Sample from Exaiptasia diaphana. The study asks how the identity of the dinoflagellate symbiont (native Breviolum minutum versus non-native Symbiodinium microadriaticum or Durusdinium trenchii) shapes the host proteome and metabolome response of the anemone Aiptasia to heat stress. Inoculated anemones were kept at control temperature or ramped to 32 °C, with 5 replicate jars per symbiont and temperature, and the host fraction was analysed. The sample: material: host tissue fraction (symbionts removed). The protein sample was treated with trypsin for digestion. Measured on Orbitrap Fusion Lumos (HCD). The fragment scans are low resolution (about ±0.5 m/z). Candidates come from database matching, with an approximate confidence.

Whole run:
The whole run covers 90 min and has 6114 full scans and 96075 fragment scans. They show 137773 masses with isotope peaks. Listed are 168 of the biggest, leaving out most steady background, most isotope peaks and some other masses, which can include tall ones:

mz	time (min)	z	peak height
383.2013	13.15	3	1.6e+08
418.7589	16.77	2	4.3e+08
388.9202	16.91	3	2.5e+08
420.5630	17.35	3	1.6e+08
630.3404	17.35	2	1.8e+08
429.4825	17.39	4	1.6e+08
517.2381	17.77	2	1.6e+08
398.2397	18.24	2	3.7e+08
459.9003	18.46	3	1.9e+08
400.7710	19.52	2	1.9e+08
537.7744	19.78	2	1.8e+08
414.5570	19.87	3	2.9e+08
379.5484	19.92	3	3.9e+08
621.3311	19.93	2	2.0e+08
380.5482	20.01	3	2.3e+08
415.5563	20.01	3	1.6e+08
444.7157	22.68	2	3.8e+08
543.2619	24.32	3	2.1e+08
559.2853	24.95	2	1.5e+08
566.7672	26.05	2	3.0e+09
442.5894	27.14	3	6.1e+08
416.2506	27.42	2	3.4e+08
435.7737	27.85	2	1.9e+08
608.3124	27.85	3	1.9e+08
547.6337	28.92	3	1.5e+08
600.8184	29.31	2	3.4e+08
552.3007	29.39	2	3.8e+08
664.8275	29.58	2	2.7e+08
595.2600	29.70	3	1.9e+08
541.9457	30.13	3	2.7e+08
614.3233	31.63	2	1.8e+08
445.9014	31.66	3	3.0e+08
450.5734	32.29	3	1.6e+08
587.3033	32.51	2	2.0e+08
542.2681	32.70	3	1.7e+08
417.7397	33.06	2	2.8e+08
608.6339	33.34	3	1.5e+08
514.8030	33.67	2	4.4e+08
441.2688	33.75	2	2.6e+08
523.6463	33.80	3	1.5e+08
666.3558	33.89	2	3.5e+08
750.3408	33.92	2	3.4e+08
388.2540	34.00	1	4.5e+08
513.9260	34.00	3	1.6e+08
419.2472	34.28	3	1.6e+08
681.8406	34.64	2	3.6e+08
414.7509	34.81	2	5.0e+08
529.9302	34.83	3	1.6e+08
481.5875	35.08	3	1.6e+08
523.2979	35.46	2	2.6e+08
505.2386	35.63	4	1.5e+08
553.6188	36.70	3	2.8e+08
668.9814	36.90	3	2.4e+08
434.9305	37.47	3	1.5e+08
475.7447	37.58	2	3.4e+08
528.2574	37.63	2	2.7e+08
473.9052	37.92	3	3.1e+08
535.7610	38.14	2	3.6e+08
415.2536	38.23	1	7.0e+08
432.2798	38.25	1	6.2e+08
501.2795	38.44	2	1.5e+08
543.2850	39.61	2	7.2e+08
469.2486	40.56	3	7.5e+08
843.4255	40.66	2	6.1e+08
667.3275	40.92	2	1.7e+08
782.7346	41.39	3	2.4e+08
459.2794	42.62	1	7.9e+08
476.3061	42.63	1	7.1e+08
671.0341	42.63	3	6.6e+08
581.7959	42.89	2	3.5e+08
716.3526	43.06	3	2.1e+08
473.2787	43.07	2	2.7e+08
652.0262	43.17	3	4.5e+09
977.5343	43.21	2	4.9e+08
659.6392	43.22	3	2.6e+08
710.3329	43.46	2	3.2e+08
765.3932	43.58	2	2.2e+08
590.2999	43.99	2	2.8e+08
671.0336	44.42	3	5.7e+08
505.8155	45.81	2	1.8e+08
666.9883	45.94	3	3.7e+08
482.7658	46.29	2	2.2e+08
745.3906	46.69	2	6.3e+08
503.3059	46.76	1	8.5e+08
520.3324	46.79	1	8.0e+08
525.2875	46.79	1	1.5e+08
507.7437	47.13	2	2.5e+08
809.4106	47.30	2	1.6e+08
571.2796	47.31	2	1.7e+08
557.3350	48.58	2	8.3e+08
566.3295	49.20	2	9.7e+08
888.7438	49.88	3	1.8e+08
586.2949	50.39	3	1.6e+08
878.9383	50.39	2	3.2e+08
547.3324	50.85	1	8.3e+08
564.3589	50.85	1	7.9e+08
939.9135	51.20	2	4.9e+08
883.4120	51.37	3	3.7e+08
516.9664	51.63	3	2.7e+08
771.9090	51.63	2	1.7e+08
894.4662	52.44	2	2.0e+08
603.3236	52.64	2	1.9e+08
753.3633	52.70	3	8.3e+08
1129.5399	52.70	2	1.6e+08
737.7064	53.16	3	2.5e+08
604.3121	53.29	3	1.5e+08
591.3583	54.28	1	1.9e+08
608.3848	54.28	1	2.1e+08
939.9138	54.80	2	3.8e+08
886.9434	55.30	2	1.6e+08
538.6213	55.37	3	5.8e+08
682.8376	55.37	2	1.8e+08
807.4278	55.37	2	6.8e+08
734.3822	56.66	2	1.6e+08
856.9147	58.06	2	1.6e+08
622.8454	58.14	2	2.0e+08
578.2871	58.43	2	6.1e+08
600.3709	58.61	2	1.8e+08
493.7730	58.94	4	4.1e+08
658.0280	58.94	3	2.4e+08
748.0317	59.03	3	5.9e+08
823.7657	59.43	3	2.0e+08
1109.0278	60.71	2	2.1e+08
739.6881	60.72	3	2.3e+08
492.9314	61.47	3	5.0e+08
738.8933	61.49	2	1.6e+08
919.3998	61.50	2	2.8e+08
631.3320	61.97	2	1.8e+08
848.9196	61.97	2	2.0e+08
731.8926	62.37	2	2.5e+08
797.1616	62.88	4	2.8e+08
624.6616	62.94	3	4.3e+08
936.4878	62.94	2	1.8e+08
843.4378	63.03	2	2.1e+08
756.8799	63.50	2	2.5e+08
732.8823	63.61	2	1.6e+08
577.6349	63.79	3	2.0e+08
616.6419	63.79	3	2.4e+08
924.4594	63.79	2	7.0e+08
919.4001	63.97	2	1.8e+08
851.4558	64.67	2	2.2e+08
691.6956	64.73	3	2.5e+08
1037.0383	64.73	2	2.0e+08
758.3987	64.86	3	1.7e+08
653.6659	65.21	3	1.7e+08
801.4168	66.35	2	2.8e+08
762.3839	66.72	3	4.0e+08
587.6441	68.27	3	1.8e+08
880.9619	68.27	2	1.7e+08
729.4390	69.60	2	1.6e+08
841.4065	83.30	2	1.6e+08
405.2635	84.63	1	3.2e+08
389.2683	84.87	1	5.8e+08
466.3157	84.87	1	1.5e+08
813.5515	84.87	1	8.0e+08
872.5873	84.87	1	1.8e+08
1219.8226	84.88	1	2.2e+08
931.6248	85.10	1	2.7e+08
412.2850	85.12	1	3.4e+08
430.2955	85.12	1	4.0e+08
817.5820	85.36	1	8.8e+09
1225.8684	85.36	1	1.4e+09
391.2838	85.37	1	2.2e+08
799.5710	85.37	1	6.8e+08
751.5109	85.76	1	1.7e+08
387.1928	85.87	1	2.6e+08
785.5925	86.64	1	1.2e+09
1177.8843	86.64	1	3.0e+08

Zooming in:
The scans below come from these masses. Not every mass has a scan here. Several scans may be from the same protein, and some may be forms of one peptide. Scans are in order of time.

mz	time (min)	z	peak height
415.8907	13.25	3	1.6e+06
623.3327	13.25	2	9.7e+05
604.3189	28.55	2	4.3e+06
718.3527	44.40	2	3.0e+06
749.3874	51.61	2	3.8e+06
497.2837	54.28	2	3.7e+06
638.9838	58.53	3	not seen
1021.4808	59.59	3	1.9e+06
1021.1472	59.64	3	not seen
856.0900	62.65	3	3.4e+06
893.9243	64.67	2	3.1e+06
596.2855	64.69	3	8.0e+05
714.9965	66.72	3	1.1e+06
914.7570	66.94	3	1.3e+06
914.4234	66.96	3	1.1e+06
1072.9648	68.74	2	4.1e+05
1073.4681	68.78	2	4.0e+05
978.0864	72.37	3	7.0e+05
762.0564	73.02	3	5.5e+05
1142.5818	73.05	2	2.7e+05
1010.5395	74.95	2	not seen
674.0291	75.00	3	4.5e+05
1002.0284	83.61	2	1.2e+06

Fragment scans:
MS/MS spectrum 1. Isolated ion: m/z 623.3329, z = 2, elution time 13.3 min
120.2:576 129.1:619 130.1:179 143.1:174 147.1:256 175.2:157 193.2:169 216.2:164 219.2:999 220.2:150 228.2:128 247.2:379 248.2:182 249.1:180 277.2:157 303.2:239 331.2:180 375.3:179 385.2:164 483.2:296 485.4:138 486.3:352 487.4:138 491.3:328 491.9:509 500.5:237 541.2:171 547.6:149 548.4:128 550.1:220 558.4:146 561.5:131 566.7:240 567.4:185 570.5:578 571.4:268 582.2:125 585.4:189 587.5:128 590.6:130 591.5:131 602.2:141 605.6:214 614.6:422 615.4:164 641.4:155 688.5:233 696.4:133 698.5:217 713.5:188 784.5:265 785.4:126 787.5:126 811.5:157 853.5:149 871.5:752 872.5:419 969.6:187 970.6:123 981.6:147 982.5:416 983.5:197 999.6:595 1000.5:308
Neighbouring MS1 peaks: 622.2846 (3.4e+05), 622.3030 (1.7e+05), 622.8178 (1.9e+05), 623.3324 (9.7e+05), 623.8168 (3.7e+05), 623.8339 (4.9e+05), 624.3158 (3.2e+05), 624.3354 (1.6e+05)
Ion assignments: 147.1: y1 +K, 248.2: y2 +T, 385.2: y3 +H, 486.3: y4 +T, 585.4: y5 +V, 713.5: y6 +Q, 784.5: y7 +A, 871.5: y8 +S, 999.6: y9 +Q, 500.5: y9 2+, 247.2: b2 +FV, 375.3: b3 +Q, 129.1: y1-H2O, 567.4: y5-H2O, 696.4: y6-NH3, 853.5: y8-H2O, 982.5: y9-NH3, 219.2: a2, 981.6: b9-NH3 or y9-H2O, 614.6: precursor-H2O 2+, 487.4: y4 isotope, 785.4: y7 isotope, 872.5: y8 isotope, 983.5: y9-NH3 isotope, 1000.5: y9 isotope
Sequence: FVQSAQVTHTK (near certain)

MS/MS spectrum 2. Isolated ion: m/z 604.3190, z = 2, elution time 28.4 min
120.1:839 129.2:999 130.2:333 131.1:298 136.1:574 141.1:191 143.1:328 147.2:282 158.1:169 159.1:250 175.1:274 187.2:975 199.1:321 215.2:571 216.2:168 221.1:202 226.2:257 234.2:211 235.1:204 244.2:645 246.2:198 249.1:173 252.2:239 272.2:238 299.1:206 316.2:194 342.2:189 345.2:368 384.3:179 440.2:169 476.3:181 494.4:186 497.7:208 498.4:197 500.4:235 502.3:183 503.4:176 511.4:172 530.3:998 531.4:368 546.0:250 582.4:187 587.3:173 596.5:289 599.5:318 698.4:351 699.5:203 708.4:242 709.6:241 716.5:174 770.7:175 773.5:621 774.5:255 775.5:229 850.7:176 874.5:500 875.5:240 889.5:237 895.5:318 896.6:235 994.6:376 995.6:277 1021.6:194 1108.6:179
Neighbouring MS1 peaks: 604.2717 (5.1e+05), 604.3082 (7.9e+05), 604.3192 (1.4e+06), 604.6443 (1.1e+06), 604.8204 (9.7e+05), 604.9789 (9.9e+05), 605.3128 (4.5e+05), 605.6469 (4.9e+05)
Ion assignments: 147.2: y1 +K, 530.3: y5, 716.5: y7 +SV, 773.5: y8 +G, 874.5: y9 +T, 1021.6: y10 +F, 511.4: y10 2+, 1108.6: y11 +S, 187.2: b2 +VS, 129.2: y1-H2O, 316.2: b3-H2O, 120.1: imm F, 531.4: y5 isotope, 774.5: y8 isotope, 875.5: y9 isotope
Sequence: VSFTGSVPTGQK (near certain)

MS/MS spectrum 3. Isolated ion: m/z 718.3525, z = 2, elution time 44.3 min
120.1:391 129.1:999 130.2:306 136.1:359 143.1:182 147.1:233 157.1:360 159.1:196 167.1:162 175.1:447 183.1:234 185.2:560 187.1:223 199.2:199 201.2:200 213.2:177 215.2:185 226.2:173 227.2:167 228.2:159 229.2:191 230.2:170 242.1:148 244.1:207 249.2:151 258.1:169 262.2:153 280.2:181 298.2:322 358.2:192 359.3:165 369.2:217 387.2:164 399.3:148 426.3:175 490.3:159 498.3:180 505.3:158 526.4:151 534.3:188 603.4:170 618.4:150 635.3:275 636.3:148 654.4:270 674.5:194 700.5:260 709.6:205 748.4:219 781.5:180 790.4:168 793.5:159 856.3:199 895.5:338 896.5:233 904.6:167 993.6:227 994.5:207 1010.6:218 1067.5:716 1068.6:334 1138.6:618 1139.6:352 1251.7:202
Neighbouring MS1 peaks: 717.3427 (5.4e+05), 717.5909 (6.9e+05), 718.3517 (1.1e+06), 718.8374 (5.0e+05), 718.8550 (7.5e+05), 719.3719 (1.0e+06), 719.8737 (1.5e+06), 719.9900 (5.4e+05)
Ion assignments: 175.1: y1 +R, 534.3: y4 +AQC[+57.0215], 635.3: y5 +T, 748.4: y6 +I, 895.5: y7 +F, 1010.6: y8 +D, 1067.5: y9 +G, 1138.6: y10 +A, 1251.7: y11 +L, 185.2: b2 +SP, 298.2: b3 +L, 369.2: b4 +A, 426.3: b5 +G, 167.1: b2-H2O, 280.2: b3-H2O, 157.1: a2, 709.6: precursor-H2O 2+, 120.1: imm F, 636.3: y5 isotope, 896.5: y7 isotope, 1068.6: y9 isotope, 1139.6: y10 isotope
Sequence: SPLAGDFITAQC[+57.0215]R (near certain)

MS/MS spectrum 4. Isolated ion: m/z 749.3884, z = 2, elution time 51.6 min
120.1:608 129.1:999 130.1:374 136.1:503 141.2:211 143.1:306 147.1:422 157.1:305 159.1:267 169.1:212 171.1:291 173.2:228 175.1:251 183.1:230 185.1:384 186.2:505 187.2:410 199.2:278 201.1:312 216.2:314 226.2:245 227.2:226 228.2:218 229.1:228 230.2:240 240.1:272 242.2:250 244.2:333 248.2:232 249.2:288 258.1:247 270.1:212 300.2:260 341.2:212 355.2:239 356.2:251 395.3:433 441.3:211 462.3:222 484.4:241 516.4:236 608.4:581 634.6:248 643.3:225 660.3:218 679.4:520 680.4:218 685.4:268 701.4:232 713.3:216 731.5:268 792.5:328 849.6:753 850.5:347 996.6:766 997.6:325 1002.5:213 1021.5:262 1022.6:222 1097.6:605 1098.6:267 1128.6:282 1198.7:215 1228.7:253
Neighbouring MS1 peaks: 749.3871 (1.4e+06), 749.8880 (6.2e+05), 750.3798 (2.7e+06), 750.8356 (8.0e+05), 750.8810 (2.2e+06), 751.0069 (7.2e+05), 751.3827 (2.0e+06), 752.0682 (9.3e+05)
Ion assignments: 147.1: y1 +K, 248.2: y2 +T, 395.3: y3 +F, 608.4: y6 +GGV, 679.4: y7 +A, 792.5: y8 +L, 849.6: y9 +G, 996.6: y10 +F, 1097.6: y11 +T, 1198.7: y12 +T, 186.2: b2 +AN, 300.2: b3 +N, 129.1: y1-H2O, 230.2: y2-H2O, 169.1: b2-NH3, 484.4: b5-H2O, 120.1: imm F, 680.4: y7 isotope, 850.5: y9 isotope, 997.6: y10 isotope, 1098.6: y11 isotope
Sequence: ANNTTFGLAGGVFTK (near certain)

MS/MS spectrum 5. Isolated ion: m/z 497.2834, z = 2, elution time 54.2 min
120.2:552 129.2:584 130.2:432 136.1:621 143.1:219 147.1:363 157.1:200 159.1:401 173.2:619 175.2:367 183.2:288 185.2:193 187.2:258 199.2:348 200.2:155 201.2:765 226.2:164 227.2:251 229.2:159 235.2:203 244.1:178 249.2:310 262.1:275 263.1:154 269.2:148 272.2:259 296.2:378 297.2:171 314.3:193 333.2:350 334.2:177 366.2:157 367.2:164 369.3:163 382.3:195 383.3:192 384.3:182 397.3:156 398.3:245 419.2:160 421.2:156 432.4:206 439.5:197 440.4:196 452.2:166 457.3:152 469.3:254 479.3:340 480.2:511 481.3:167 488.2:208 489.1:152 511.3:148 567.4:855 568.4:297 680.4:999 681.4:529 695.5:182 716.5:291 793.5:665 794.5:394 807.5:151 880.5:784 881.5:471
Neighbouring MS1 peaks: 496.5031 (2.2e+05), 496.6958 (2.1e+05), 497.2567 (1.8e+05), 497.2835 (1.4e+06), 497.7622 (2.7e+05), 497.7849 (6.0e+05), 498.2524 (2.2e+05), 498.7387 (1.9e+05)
Ion assignments: 147.1: y1 +K, 262.1: y2 +D, 333.2: y3 +A, 480.2: y4 +F, 567.4: y5 +S, 680.4: y6 +L, 793.5: y7 +I, 397.3: y7 2+, 880.5: y8 +S, 201.2: b2 +LS, 314.3: b3 +I, 129.2: y1-H2O, 183.2: b2-H2O, 296.2: b3-H2O, 173.2: a2, 488.2: precursor-H2O 2+, 120.2: imm F, 481.3: y4 isotope, 568.4: y5 isotope, 681.4: y6 isotope, 794.5: y7 isotope, 881.5: y8 isotope
Sequence: LSILSFADK (near certain)

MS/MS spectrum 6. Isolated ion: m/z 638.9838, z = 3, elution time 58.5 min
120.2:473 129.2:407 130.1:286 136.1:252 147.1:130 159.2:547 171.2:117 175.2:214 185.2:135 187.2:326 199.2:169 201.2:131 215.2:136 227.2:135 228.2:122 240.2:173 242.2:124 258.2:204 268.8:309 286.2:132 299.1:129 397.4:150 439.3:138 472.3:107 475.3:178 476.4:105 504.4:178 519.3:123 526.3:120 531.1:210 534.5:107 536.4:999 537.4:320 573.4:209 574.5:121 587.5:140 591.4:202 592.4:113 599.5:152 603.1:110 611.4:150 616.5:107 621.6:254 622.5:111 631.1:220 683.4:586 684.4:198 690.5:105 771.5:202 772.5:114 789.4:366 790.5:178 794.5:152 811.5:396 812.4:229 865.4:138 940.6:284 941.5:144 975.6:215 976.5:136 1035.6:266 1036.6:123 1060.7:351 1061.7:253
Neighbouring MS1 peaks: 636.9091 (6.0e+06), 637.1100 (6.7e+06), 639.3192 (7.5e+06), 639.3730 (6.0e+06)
Ion assignments: 175.2: y1 +R, 439.3: y3 +TY, 536.4: y4 +P, 268.8: y4 2+, 683.4: y5 +F, 811.5: y6 +Q, 940.6: y7 +E, 504.4: b4, 591.4: b5 +S, 975.6: b8 +PTW, 690.5: b11 2+ +EQF, 519.3: y4-NH3, 794.5: y6-NH3, 258.2: b2-H2O, 771.5: b7-H2O, 789.4: b7 or b13 2+, 120.2: imm F, 136.1: imm Y, 159.2: imm W, 537.4: y4 isotope, 684.4: y5 isotope, 772.5: b7-H2O isotope, 812.4: y6 isotope, 941.5: y7 isotope, 976.5: b8 isotope
Sequence: KFDISPTWEQFPTYR (near certain)

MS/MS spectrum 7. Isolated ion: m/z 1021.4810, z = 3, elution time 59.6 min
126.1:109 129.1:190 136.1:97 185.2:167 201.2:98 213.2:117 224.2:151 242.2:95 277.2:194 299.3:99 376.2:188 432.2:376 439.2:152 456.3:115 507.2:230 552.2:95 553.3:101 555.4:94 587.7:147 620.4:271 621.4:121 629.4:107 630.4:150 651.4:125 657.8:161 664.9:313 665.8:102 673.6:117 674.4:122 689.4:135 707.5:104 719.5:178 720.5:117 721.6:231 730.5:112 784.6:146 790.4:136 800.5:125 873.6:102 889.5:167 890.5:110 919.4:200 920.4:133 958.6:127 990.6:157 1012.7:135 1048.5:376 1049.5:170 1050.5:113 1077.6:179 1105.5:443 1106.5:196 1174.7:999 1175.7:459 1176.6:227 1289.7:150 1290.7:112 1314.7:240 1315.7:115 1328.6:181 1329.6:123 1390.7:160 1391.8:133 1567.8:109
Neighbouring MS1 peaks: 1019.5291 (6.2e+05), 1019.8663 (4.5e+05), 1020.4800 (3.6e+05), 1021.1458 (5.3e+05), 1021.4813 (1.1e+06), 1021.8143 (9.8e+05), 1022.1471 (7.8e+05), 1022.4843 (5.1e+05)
Ion assignments: 507.2: y4, 620.4: y5 +L, 719.5: y6 +V, 889.5: y8 +GL, 990.6: y9 +T, 1077.6: y10 +S, 1174.7: y11 +P, 1289.7: y12 +D, 1390.7: y13 +T, 432.2: b3 +RC[+57.0215]D, 689.4: b5 +PC[+57.0215], 790.4: b6 +T, 919.4: b7 +E, 1048.5: b8 +E, 1105.5: b9 +G, 553.3: b9 2+, 630.4: b11 2+ +PG, 730.5: b13 2+ +SI, 201.2: y2-NH3, 299.3: b2-H2O, 1328.6: b12-H2O, 664.9: b12-H2O 2+, 129.1: a1 or y1-H2O, 621.4: y5 isotope, 890.5: y8 isotope, 920.4: b7 isotope, 1049.5: b8 isotope, 1106.5: b9 isotope, 1175.7: y11 isotope, 1290.7: y12 isotope, 1329.6: b12-H2O isotope, 1391.8: y13 isotope
Sequence: RC[+57.0215]DPC[+57.0215]TEEGPGSILVTDPSTGLVLC[+57.0215]EAK via the M+1 peak (near certain)

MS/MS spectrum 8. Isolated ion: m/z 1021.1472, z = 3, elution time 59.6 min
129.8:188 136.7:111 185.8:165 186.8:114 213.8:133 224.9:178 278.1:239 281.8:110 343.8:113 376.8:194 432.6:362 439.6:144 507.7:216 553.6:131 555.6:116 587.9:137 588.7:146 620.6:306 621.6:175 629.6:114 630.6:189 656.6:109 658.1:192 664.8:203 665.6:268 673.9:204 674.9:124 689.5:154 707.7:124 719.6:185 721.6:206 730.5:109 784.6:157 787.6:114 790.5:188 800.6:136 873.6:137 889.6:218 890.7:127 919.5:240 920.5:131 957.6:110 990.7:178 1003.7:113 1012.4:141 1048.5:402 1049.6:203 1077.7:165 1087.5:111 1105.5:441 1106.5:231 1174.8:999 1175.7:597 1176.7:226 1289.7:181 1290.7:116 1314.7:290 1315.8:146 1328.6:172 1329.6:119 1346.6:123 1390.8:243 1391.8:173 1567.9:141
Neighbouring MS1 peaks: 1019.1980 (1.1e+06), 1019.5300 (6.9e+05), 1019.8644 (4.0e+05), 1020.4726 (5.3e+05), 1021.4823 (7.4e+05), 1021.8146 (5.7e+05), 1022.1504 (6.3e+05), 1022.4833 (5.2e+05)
Ion assignments: 620.6: y5, 719.6: y6 +V, 889.6: y8 +GL, 990.7: y9 +T, 1077.7: y10 +S, 1174.8: y11 +P, 1289.7: y12 +D, 1390.8: y13 +T, 689.5: b5, 790.5: b6 +T, 919.5: b7 +E, 1048.5: b8 +E, 1105.5: b9 +G, 553.6: b9 2+, 630.6: b11 2+ +PG, 1346.6: b12 +S, 673.9: b12 2+, 730.5: b13 2+ +I, 1328.6: b12-H2O, 890.7: y8 isotope, 920.5: b7 isotope, 1049.6: b8 isotope, 1106.5: b9 isotope, 1175.7: y11 isotope, 1290.7: y12 isotope, 1391.8: y13 isotope
Sequence: RC[+57.0215]DPC[+57.0215]TEEGPGSILVTDPSTGLVLC[+57.0215]EAK (near certain)

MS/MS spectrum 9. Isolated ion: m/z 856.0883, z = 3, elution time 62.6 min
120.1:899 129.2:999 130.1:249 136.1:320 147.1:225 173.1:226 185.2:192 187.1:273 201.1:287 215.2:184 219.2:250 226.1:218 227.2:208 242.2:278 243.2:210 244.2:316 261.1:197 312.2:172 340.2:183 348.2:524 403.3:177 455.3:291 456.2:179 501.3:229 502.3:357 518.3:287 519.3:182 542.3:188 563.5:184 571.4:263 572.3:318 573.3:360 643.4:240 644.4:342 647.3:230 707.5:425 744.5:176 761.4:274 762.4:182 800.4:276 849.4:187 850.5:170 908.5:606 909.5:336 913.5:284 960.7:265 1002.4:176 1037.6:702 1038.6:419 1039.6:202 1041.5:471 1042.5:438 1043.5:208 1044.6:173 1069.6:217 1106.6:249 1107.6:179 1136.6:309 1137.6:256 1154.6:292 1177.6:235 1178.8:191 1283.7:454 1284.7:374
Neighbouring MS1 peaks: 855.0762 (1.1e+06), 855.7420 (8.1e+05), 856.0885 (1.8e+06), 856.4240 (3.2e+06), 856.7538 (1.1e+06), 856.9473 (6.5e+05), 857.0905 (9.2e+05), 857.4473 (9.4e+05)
Ion assignments: 147.1: y1 +K, 261.1: y2 +N, 348.2: y3 +S, 518.3: y5 +GI, 647.3: y6 +E, 761.4: y7 +N, 908.5: y8 +F, 1037.6: y9 +E, 1136.6: y10 +V, 242.2: b2 +IK, 1041.5: b9, 1154.6: b10 +L, 960.7: b16 2+, 129.2: y1-H2O, 244.2: y2-NH3, 501.3: y5-NH3, 744.5: y7-NH3, 563.5: b5-H2O, 1283.7: y11 or b11, 120.1: imm F, 909.5: y8 isotope, 1038.6: y9 isotope
Sequence: IKPEIDSEELEFVEFNEGISNK (near certain)

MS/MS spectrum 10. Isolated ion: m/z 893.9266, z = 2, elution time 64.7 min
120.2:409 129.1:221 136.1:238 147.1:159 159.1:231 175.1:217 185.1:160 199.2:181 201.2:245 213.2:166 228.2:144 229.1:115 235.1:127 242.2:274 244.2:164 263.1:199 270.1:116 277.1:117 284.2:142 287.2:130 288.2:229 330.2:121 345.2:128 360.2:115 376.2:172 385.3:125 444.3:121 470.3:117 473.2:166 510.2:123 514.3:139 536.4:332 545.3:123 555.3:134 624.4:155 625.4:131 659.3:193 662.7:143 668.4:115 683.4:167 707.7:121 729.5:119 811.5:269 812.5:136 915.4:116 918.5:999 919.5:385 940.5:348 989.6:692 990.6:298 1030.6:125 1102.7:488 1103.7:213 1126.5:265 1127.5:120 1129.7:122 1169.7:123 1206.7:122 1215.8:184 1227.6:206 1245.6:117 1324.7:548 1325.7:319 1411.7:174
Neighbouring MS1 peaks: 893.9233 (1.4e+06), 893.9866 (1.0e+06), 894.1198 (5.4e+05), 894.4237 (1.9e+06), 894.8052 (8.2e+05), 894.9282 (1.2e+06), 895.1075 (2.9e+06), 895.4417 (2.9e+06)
Against scan 6, this peptide measures about 128.09 Da lighter. Recurring here: scan 6's y1, y4, y5, y6 and y7. Shifted by that mass: that scan's b4 to 376.2 (b3 here).
Ion assignments: 175.1: y1 +R, 536.4: y4 +PTY, 683.4: y5 +F, 811.5: y6 +Q, 940.5: y7 +E, 1126.5: y8 +W, 1227.6: y9 +T, 1324.7: y10 +P, 1411.7: y11 +S, 263.1: b2 +FD, 376.2: b3 +I, 235.1: a2, 136.1: imm Y, 159.1: imm W, 812.5: y6 isotope, 1127.5: y8 isotope, 1325.7: y10 isotope
Sequence: FDISPTWEQFPTYR (near certain)

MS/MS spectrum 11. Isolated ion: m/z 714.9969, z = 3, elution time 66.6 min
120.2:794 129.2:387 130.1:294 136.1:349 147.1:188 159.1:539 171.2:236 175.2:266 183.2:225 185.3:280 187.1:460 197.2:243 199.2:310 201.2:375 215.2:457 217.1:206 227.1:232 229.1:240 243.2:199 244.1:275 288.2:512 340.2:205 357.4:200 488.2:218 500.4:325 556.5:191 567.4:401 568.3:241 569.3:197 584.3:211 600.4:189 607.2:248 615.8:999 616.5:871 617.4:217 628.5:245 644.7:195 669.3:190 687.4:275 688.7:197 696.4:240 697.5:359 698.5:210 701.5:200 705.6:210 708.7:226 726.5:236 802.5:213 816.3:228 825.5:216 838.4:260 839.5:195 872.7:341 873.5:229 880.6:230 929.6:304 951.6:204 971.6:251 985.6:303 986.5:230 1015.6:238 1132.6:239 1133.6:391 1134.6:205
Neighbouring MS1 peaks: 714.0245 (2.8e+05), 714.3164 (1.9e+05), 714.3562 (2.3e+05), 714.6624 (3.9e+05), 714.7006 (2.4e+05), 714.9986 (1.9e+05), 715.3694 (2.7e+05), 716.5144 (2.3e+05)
Ion assignments: 175.2: y1 +R, 288.2: y2 +L, 500.4: y4 +PD, 838.4: y7 +SNH, 985.6: y8 +F, 1132.6: y9 +F, 616.5: y10 2+ +V, 726.5: y12 2+ +YG, 243.2: b2 +EL, 696.4: b11 2+, 687.4: b11-H2O 2+, 215.2: a2, 708.7: precursor-H2O 3+, 120.2: imm F, 136.1: imm Y, 159.1: imm W, 986.5: y8 isotope
Sequence: ELWDM[+15.9949]YGVFFSNHPDLR via the M+1 peak (near certain)

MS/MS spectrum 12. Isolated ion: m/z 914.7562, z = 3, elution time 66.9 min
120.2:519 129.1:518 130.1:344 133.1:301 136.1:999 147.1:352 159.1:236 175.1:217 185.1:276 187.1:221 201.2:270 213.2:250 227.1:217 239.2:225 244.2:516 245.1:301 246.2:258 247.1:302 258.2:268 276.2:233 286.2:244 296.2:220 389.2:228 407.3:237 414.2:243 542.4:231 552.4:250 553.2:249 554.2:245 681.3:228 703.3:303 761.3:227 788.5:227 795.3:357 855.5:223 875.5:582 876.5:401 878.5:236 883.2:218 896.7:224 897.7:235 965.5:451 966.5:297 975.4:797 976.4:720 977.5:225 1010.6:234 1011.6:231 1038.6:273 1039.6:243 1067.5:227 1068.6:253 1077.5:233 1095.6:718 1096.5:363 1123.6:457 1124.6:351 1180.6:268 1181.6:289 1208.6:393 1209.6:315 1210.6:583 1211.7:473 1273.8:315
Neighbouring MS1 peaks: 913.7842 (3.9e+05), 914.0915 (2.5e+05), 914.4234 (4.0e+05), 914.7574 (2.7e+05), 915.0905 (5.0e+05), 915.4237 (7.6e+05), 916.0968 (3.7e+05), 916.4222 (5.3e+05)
Ion assignments: 147.1: y1 +K, 276.2: y2 +E, 389.2: y3 +I, 552.4: y4 +Y, 681.3: y5 +E, 795.3: y6 +N, 965.5: y8 +GL, 1123.6: y10 +GT, 1210.6: y11 +S, 239.2: b2 +HT, 703.3: b6, 875.5: b8 +GD, 1038.6: b9 +Y, 1208.6: b11 +GL, 129.1: y1-H2O, 258.2: y2-H2O, 1077.5: b10-H2O, 1180.6: a11, 1095.6: b10 or b20 2+, 120.2: imm F, 136.1: imm Y, 876.5: b8 isotope, 966.5: y8 isotope, 1124.6: y10 isotope, 1209.6: b11 isotope, 1211.7: y11 isotope
Sequence: HTFFGLGDYGLC[+57.0215]YSGTGLNEYIEK via the M+1 peak (near certain)

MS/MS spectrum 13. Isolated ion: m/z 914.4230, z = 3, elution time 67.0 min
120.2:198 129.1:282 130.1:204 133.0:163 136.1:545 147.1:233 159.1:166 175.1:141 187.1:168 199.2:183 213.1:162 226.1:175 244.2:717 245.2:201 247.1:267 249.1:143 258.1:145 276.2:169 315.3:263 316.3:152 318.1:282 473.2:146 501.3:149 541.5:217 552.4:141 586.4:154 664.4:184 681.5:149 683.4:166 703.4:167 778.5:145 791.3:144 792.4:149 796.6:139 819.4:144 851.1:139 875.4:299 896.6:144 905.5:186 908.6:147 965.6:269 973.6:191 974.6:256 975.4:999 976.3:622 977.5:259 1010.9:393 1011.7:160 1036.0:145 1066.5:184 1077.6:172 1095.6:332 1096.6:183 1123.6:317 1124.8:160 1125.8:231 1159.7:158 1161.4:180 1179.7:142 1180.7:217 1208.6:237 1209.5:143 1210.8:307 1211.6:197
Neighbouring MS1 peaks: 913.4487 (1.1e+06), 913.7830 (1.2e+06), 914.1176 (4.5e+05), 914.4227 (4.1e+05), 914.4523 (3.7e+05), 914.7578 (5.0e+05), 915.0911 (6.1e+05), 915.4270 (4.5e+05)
Ion assignments: 147.1: y1 +K, 276.2: y2 +E, 552.4: y4 +YI, 681.5: y5 +E, 965.6: y8 +GLN, 1066.5: y9 +T, 1123.6: y10 +G, 1210.8: y11 +S, 703.4: b6, 875.4: b8 +GD, 1208.6: b11 +YGL, 129.1: y1-H2O, 664.4: y5-NH3, 778.5: y6-NH3, 1077.6: b10-H2O, 1180.7: a11, 258.1: y2-H2O or b4-H2O 2+, 1095.6: b10 or b20 2+, 120.2: imm F, 136.1: imm Y, 1124.8: y10 isotope, 1209.5: b11 isotope, 1211.6: y11 isotope
Sequence: HTFFGLGDYGLC[+57.0215]YSGTGLNEYIEK (near certain)

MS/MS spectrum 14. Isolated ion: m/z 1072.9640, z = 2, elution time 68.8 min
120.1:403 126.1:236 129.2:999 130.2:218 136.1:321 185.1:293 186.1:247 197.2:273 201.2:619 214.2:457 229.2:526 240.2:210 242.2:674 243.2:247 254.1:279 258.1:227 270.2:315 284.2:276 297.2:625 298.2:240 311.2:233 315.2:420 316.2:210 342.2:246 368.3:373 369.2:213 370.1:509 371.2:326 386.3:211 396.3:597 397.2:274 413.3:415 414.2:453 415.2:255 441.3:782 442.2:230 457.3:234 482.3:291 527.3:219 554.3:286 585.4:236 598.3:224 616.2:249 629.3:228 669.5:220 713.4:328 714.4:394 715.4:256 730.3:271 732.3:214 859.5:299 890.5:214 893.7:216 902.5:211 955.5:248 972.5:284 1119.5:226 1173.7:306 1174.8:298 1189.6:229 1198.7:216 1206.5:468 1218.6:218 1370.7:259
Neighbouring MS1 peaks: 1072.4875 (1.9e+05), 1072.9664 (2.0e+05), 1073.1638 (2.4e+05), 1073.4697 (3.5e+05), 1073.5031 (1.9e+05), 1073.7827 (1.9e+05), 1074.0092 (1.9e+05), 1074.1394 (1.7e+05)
Ion assignments: 616.2: y5, 730.3: y6 +N, 859.5: y7 +E, 972.5: y8 +L, 1119.5: y9 +F, 1206.5: y10 +S, 902.5: y15 2+, 229.2: b2 +DL, 342.2: b3 +L, 1173.7: b10, 598.3: y5-H2O, 1189.6: y10-NH3, 201.2: a2, 585.4: a6, 120.1: imm F, 136.1: imm Y
Sequence: DLLPSSYYSFLENHEC[+57.0215]GN (very likely)

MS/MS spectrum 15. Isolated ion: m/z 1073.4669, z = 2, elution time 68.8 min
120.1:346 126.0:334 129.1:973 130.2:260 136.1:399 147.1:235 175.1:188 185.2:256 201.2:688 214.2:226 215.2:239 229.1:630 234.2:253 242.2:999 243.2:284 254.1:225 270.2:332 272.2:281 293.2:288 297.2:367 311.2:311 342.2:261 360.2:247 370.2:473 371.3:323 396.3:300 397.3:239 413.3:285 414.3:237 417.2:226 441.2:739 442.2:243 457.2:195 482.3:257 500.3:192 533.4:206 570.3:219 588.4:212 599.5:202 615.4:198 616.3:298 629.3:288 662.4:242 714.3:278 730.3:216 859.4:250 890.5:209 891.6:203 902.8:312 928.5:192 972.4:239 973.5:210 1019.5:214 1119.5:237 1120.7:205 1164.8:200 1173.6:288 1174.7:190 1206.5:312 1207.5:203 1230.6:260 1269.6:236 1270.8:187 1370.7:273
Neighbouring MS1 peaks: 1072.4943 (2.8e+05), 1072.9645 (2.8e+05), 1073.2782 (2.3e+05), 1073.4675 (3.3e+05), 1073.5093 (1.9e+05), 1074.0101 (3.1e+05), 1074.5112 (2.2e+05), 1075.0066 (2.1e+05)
Ion assignments: 616.3: y5, 730.3: y6 +N, 859.4: y7 +E, 972.4: y8 +L, 1119.5: y9 +F, 1206.5: y10 +S, 902.8: y15 2+, 229.1: b2 +DL, 342.2: b3 +L, 1173.6: b10, 201.2: a2, 120.1: imm F, 136.1: imm Y, 1120.7: y9 isotope, 1174.7: b10 isotope, 1207.5: y10 isotope
Sequence: DLLPSSYYSFLENHEC[+57.0215]GN via the M+1 peak (very likely)

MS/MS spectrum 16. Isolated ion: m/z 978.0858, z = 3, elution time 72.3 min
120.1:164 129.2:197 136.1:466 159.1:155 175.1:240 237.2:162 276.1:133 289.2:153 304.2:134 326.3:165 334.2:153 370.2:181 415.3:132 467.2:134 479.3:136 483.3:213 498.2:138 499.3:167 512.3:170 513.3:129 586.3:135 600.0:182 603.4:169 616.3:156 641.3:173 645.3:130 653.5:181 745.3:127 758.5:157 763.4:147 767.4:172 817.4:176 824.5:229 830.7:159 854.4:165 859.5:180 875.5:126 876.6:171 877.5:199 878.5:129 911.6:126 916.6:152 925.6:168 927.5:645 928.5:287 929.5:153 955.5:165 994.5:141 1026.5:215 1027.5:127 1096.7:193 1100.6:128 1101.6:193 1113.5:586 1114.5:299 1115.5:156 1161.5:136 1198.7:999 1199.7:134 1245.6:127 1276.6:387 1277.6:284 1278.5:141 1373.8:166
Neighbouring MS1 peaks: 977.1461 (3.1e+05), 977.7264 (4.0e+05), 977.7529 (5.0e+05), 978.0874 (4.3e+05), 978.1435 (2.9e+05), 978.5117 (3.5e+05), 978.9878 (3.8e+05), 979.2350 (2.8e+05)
Ion assignments: 175.1: y1 +R, 304.2: y2 +E, 467.2: y3 +Y, 653.5: y4 +W, 767.4: y5 +N, 927.5: y6 +C[+57.0215], 1026.5: y7 +V, 1113.5: y8 +S, 1276.6: y9 +Y, 1161.5: y19 2+, 824.5: b7, 641.3: b12 2+, 877.5: b8-H2O, 237.2: a2, 136.1: imm Y, 159.1: imm W, 878.5: b8-H2O isotope, 928.5: y6 isotope, 1027.5: y7 isotope, 1114.5: y8 isotope, 1277.6: y9 isotope
Sequence: TYTDELTALDSAC[+57.0215]DVYSVC[+57.0215]NWYER via the M+1 peak (near certain)

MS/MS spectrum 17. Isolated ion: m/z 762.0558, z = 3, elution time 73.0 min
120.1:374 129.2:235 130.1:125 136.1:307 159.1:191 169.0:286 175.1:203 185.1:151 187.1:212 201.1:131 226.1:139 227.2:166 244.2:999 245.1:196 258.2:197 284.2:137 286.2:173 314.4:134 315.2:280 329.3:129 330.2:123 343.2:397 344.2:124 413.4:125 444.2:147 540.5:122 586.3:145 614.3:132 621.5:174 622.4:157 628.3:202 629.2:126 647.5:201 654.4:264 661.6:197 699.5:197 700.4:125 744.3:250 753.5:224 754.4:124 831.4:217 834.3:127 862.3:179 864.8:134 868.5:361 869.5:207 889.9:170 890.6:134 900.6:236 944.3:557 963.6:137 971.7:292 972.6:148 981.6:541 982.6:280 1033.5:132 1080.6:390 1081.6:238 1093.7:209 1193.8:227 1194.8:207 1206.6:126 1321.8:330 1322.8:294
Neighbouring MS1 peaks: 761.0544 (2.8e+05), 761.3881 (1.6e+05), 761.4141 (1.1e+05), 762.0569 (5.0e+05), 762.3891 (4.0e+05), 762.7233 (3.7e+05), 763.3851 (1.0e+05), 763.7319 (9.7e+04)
Ion assignments: 175.1: y1 +R, 654.4: y6, 753.5: y7 +V, 868.5: y8 +D, 981.6: y9 +I, 1080.6: y10 +V, 1193.8: y11 +L, 1321.8: y13 +GA, 661.6: y13 2+, 889.9: y18 2+, 971.7: y19 2+ +Y, 187.1: b2 +[+42.0106]-SG, 244.2: b3 +G, 343.2: b4 +V, 169.0: b2-H2O, 226.1: b3-H2O, 159.1: a2, 315.2: a4, 963.6: y9-H2O or b10, 136.1: imm Y, 754.4: y7 isotope, 869.5: y8 isotope, 982.6: y9 isotope, 1081.6: y10 isotope, 1194.8: y11 isotope, 1322.8: y13 isotope
Sequence: [+42.0106]-SGGVYGGDEVGALVIDVGAHTIR (near certain)

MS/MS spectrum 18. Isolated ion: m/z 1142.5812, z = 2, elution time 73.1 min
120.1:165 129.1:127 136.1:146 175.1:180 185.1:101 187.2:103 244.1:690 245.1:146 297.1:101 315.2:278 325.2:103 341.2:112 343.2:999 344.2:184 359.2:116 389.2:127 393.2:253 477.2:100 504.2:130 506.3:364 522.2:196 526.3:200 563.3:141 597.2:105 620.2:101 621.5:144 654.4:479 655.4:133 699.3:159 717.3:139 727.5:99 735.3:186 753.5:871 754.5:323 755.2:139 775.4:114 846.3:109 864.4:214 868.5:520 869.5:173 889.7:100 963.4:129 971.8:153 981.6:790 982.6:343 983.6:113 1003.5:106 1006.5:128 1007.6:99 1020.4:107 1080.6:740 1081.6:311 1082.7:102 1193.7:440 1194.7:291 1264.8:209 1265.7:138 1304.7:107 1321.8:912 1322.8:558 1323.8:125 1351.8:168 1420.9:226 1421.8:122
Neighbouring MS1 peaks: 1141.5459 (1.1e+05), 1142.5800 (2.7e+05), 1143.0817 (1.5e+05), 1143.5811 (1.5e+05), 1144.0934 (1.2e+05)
Same neutral mass as scan 17, in a different charge state and at about the same time. Recurring here: scan 17's y1, y6, y7, y8, y9, y10, y11 and y13.
Ion assignments: 175.1: y1 +R, 389.2: y3 +TI, 526.3: y4 +H, 654.4: y6 +GA, 753.5: y7 +V, 868.5: y8 +D, 981.6: y9 +I, 1080.6: y10 +V, 1193.7: y11 +L, 1264.8: y12 +A, 1321.8: y13 +G, 1420.9: y14 +V, 775.4: y15 2+ +E, 187.2: b2 +[+42.0106]-SG, 244.1: b3 +G, 343.2: b4 +V, 506.3: b5 +Y, 563.3: b6 +G, 620.2: b7 +G, 735.3: b8 +D, 864.4: b9 +E, 963.4: b10 +V, 1020.4: b11 +G, 1304.7: y13-NH3, 325.2: b4-H2O, 717.3: b8-H2O, 846.3: b9-H2O, 315.2: a4, 597.2: y5 or y11 2+, 136.1: imm Y, 655.4: y6 isotope, 754.5: y7 isotope, 869.5: y8 isotope, 982.6: y9 isotope, 1081.6: y10 isotope, 1194.7: y11 isotope, 1265.7: y12 isotope, 1322.8: y13 isotope, 1421.8: y14 isotope
Sequence: [+42.0106]-SGGVYGGDEVGALVIDVGAHTIR (near certain)

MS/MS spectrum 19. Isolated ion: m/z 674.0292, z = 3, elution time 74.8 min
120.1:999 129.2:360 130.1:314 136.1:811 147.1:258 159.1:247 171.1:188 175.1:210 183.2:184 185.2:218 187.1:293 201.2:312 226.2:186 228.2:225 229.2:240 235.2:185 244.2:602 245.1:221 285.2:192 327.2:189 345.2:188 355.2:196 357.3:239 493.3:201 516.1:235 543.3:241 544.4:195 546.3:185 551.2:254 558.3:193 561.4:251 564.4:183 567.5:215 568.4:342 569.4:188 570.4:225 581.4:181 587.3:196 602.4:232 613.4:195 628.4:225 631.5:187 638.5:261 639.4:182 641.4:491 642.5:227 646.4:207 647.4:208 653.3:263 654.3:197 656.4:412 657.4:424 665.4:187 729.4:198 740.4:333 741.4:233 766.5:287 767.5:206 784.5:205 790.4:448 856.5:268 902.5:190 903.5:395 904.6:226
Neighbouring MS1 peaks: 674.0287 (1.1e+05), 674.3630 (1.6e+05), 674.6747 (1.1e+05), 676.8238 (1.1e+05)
Ion assignments: 147.1: y1 +K, 244.2: y2 +P, 357.3: y3 +L, 570.4: y5 +NV, 641.4: y6 +A, 740.4: y7 +V, 903.5: y8 +Y, 228.2: b2 +QV, 327.2: b3 +V, 568.4: b5 +QL, 129.2: y1-H2O, 226.2: y2-H2O, 766.5: b7-H2O, 120.1: imm F, 136.1: imm Y, 642.5: y6 isotope, 904.6: y8 isotope
Sequence: QVVQLSEFGEYVANVLPK (near certain)

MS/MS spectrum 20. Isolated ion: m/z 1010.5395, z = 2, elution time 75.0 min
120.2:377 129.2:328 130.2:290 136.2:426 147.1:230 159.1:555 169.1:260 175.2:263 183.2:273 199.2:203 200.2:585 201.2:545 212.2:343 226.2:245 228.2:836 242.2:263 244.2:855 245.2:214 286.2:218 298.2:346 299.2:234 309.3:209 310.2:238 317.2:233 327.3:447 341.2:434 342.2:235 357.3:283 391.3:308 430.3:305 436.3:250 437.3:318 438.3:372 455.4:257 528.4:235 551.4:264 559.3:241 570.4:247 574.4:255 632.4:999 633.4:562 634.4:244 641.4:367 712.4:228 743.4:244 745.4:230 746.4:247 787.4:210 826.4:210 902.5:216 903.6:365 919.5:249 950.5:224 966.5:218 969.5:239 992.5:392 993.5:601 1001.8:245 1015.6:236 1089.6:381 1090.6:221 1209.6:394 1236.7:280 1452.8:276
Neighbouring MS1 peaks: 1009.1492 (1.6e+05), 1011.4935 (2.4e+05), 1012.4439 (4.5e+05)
The same neutral mass as scan 19, at another charge and at about the same time. The peaks in common include scan 19's b2, b3, y1, y2, y3, y5, y6 and y8.
Ion assignments: 147.1: y1 +K, 244.2: y2 +P, 357.3: y3 +L, 570.4: y5 +NV, 641.4: y6 +A, 903.6: y8 +YV, 1089.6: y10 +GE, 1236.7: y11 +F, 1452.8: y13 +SE, 228.2: b2 +QV, 327.3: b3 +V, 455.4: b4 +Q, 129.2: y1-H2O, 226.2: y2-H2O, 1015.6: y9-NH3, 309.3: b3-H2O, 310.2: b3-NH3, 437.3: b4-H2O, 551.4: b5-NH3, 200.2: a2, 438.3: y4-H2O or b4-NH3, 1001.8: precursor-H2O 2+, 120.2: imm F, 136.2: imm Y, 1090.6: y10 isotope
Sequence: QVVQLSEFGEYVANVLPK (near certain)

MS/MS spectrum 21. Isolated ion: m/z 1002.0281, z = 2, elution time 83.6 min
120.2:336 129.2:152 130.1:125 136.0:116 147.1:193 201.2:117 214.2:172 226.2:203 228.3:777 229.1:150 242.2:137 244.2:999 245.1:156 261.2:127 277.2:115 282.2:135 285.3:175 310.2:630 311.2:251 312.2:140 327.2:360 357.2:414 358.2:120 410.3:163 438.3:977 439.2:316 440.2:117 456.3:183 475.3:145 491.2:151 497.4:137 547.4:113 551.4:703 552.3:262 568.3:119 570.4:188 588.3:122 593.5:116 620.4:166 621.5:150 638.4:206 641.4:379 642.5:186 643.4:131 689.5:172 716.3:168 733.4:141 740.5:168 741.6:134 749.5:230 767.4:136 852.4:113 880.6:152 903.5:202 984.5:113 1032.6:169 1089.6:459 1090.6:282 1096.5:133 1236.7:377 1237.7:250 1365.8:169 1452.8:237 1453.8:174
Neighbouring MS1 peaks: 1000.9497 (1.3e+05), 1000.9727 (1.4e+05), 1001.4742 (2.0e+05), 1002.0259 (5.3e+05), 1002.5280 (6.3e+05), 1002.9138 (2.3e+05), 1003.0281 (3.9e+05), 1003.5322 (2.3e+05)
Against scan 20, the neutral mass is about 17.02 Da lighter. Recurring here: that scan's y2, y3, y5, y6, y8, y10, y11 and y13. Shifted by that mass: that scan's b3 to 310.2, b4 to 438.3.
Ion assignments: 147.1: y1 +K, 244.2: y2 +P, 357.2: y3 +L, 456.3: y4 +V, 570.4: y5 +N, 641.4: y6 +A, 740.5: y7 +V, 903.5: y8 +Y, 1032.6: y9 +E, 1089.6: y10 +G, 1236.7: y11 +F, 1365.8: y12 +E, 1452.8: y13 +S, 310.2: b3 +[-17.0265]-QVV, 438.3: b4 +Q, 551.4: b5 +L, 638.4: b6 +S, 767.4: b7 +E, 129.2: y1-H2O, 226.2: y2-H2O, 620.4: b6-H2O, 749.5: b7-H2O, 282.2: a3, 410.3: a4, 120.2: imm F, 136.0: imm Y, 358.2: y3 isotope, 439.2: b4 isotope, 552.3: b5 isotope, 642.5: y6 isotope, 1090.6: y10 isotope, 1237.7: y11 isotope, 1453.8: y13 isotope
Sequence: [-17.0265]-QVVQLSEFGEYVANVLPK (near certain)

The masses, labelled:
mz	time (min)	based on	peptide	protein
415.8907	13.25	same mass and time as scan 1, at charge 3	FVQSAQVTHTK	NADH dehydrogenase [ubiquinone] iron-sulfur protein 3, mitochondrial (A0A913XZ70)
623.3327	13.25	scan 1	FVQSAQVTHTK	NADH dehydrogenase [ubiquinone] iron-sulfur protein 3, mitochondrial (A0A913XZ70)
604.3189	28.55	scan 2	VSFTGSVPTGQK	Aldehyde dehydrogenase domain-containing protein (A0A913WQ68)
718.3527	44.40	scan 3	SPLAGDFITAQC[+57.0215]R	Actin-like protein 6A (A0A913XSJ4)
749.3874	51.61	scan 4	ANNTTFGLAGGVFTK	Aldehyde dehydrogenase domain-containing protein (A0A913WQ68)
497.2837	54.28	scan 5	LSILSFADK	VWFA domain-containing protein (A0A913X0W5)
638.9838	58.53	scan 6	KFDISPTWEQFPTYR	NADH dehydrogenase [ubiquinone] iron-sulfur protein 3, mitochondrial (A0A913XZ70)
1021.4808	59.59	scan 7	RC[+57.0215]DPC[+57.0215]TEEGPGSILVTDPSTGLVLC[+57.0215]EAK via the M+1 peak	Aldehyde dehydrogenase domain-containing protein (A0A913WQ68)
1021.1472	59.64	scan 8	RC[+57.0215]DPC[+57.0215]TEEGPGSILVTDPSTGLVLC[+57.0215]EAK	Aldehyde dehydrogenase domain-containing protein (A0A913WQ68)
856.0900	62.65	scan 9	IKPEIDSEELEFVEFNEGISNK	ethanolamine kinase (A0A913WW92)
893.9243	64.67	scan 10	FDISPTWEQFPTYR	NADH dehydrogenase [ubiquinone] iron-sulfur protein 3, mitochondrial (A0A913XZ70)
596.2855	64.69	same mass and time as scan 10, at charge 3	FDISPTWEQFPTYR	NADH dehydrogenase [ubiquinone] iron-sulfur protein 3, mitochondrial (A0A913XZ70)
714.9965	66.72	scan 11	ELWDM[+15.9949]YGVFFSNHPDLR via the M+1 peak	NADH dehydrogenase [ubiquinone] iron-sulfur protein 3, mitochondrial (A0A913XZ70)
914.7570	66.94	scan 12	HTFFGLGDYGLC[+57.0215]YSGTGLNEYIEK via the M+1 peak	VWFA domain-containing protein (A0A913X0W5)
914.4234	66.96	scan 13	HTFFGLGDYGLC[+57.0215]YSGTGLNEYIEK	VWFA domain-containing protein (A0A913X0W5)
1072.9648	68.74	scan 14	DLLPSSYYSFLENHEC[+57.0215]GN	gamma-glutamylcyclotransferase (A0A913XIQ3)
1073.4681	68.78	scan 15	DLLPSSYYSFLENHEC[+57.0215]GN via the M+1 peak	gamma-glutamylcyclotransferase (A0A913XIQ3)
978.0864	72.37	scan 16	TYTDELTALDSAC[+57.0215]DVYSVC[+57.0215]NWYER via the M+1 peak	NADH dehydrogenase [ubiquinone] iron-sulfur protein 3, mitochondrial (A0A913XZ70)
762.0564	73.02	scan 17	[+42.0106]-SGGVYGGDEVGALVIDVGAHTIR	Actin-like protein 6A (A0A913XSJ4)
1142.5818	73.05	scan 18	[+42.0106]-SGGVYGGDEVGALVIDVGAHTIR	Actin-like protein 6A (A0A913XSJ4)
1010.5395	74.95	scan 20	QVVQLSEFGEYVANVLPK	NADH dehydrogenase [ubiquinone] iron-sulfur protein 3, mitochondrial (A0A913XZ70)
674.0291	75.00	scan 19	QVVQLSEFGEYVANVLPK	NADH dehydrogenase [ubiquinone] iron-sulfur protein 3, mitochondrial (A0A913XZ70)
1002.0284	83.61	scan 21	[-17.0265]-QVVQLSEFGEYVANVLPK	NADH dehydrogenase [ubiquinone] iron-sulfur protein 3, mitochondrial (A0A913XZ70)

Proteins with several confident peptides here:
- Scans 1, 6, 10, 11, 16, 19, 20 and 21: 6 peptides of NADH dehydrogenase [ubiquinone] iron-sulfur protein 3, mitochondrial (A0A913XZ70). These scans cover residues 57-85, 148-188 and 235-249 of its 266 residues.
- Scans 2, 4, 7 and 8: 3 peptides of Aldehyde dehydrogenase domain-containing protein (A0A913WQ68). These scans cover residues 53-80, 264-275 and 448-462 of its 530 residues.
- Scans 3, 17 and 18: 2 peptides of Actin-like protein 6A (A0A913XSJ4). These scans cover residues 2-24 and 200-212 of its 435 residues.
- Scans 5, 12 and 13: 2 peptides of VWFA domain-containing protein (A0A913X0W5). These scans cover residues 114-137 and 246-254 of its 390 residues.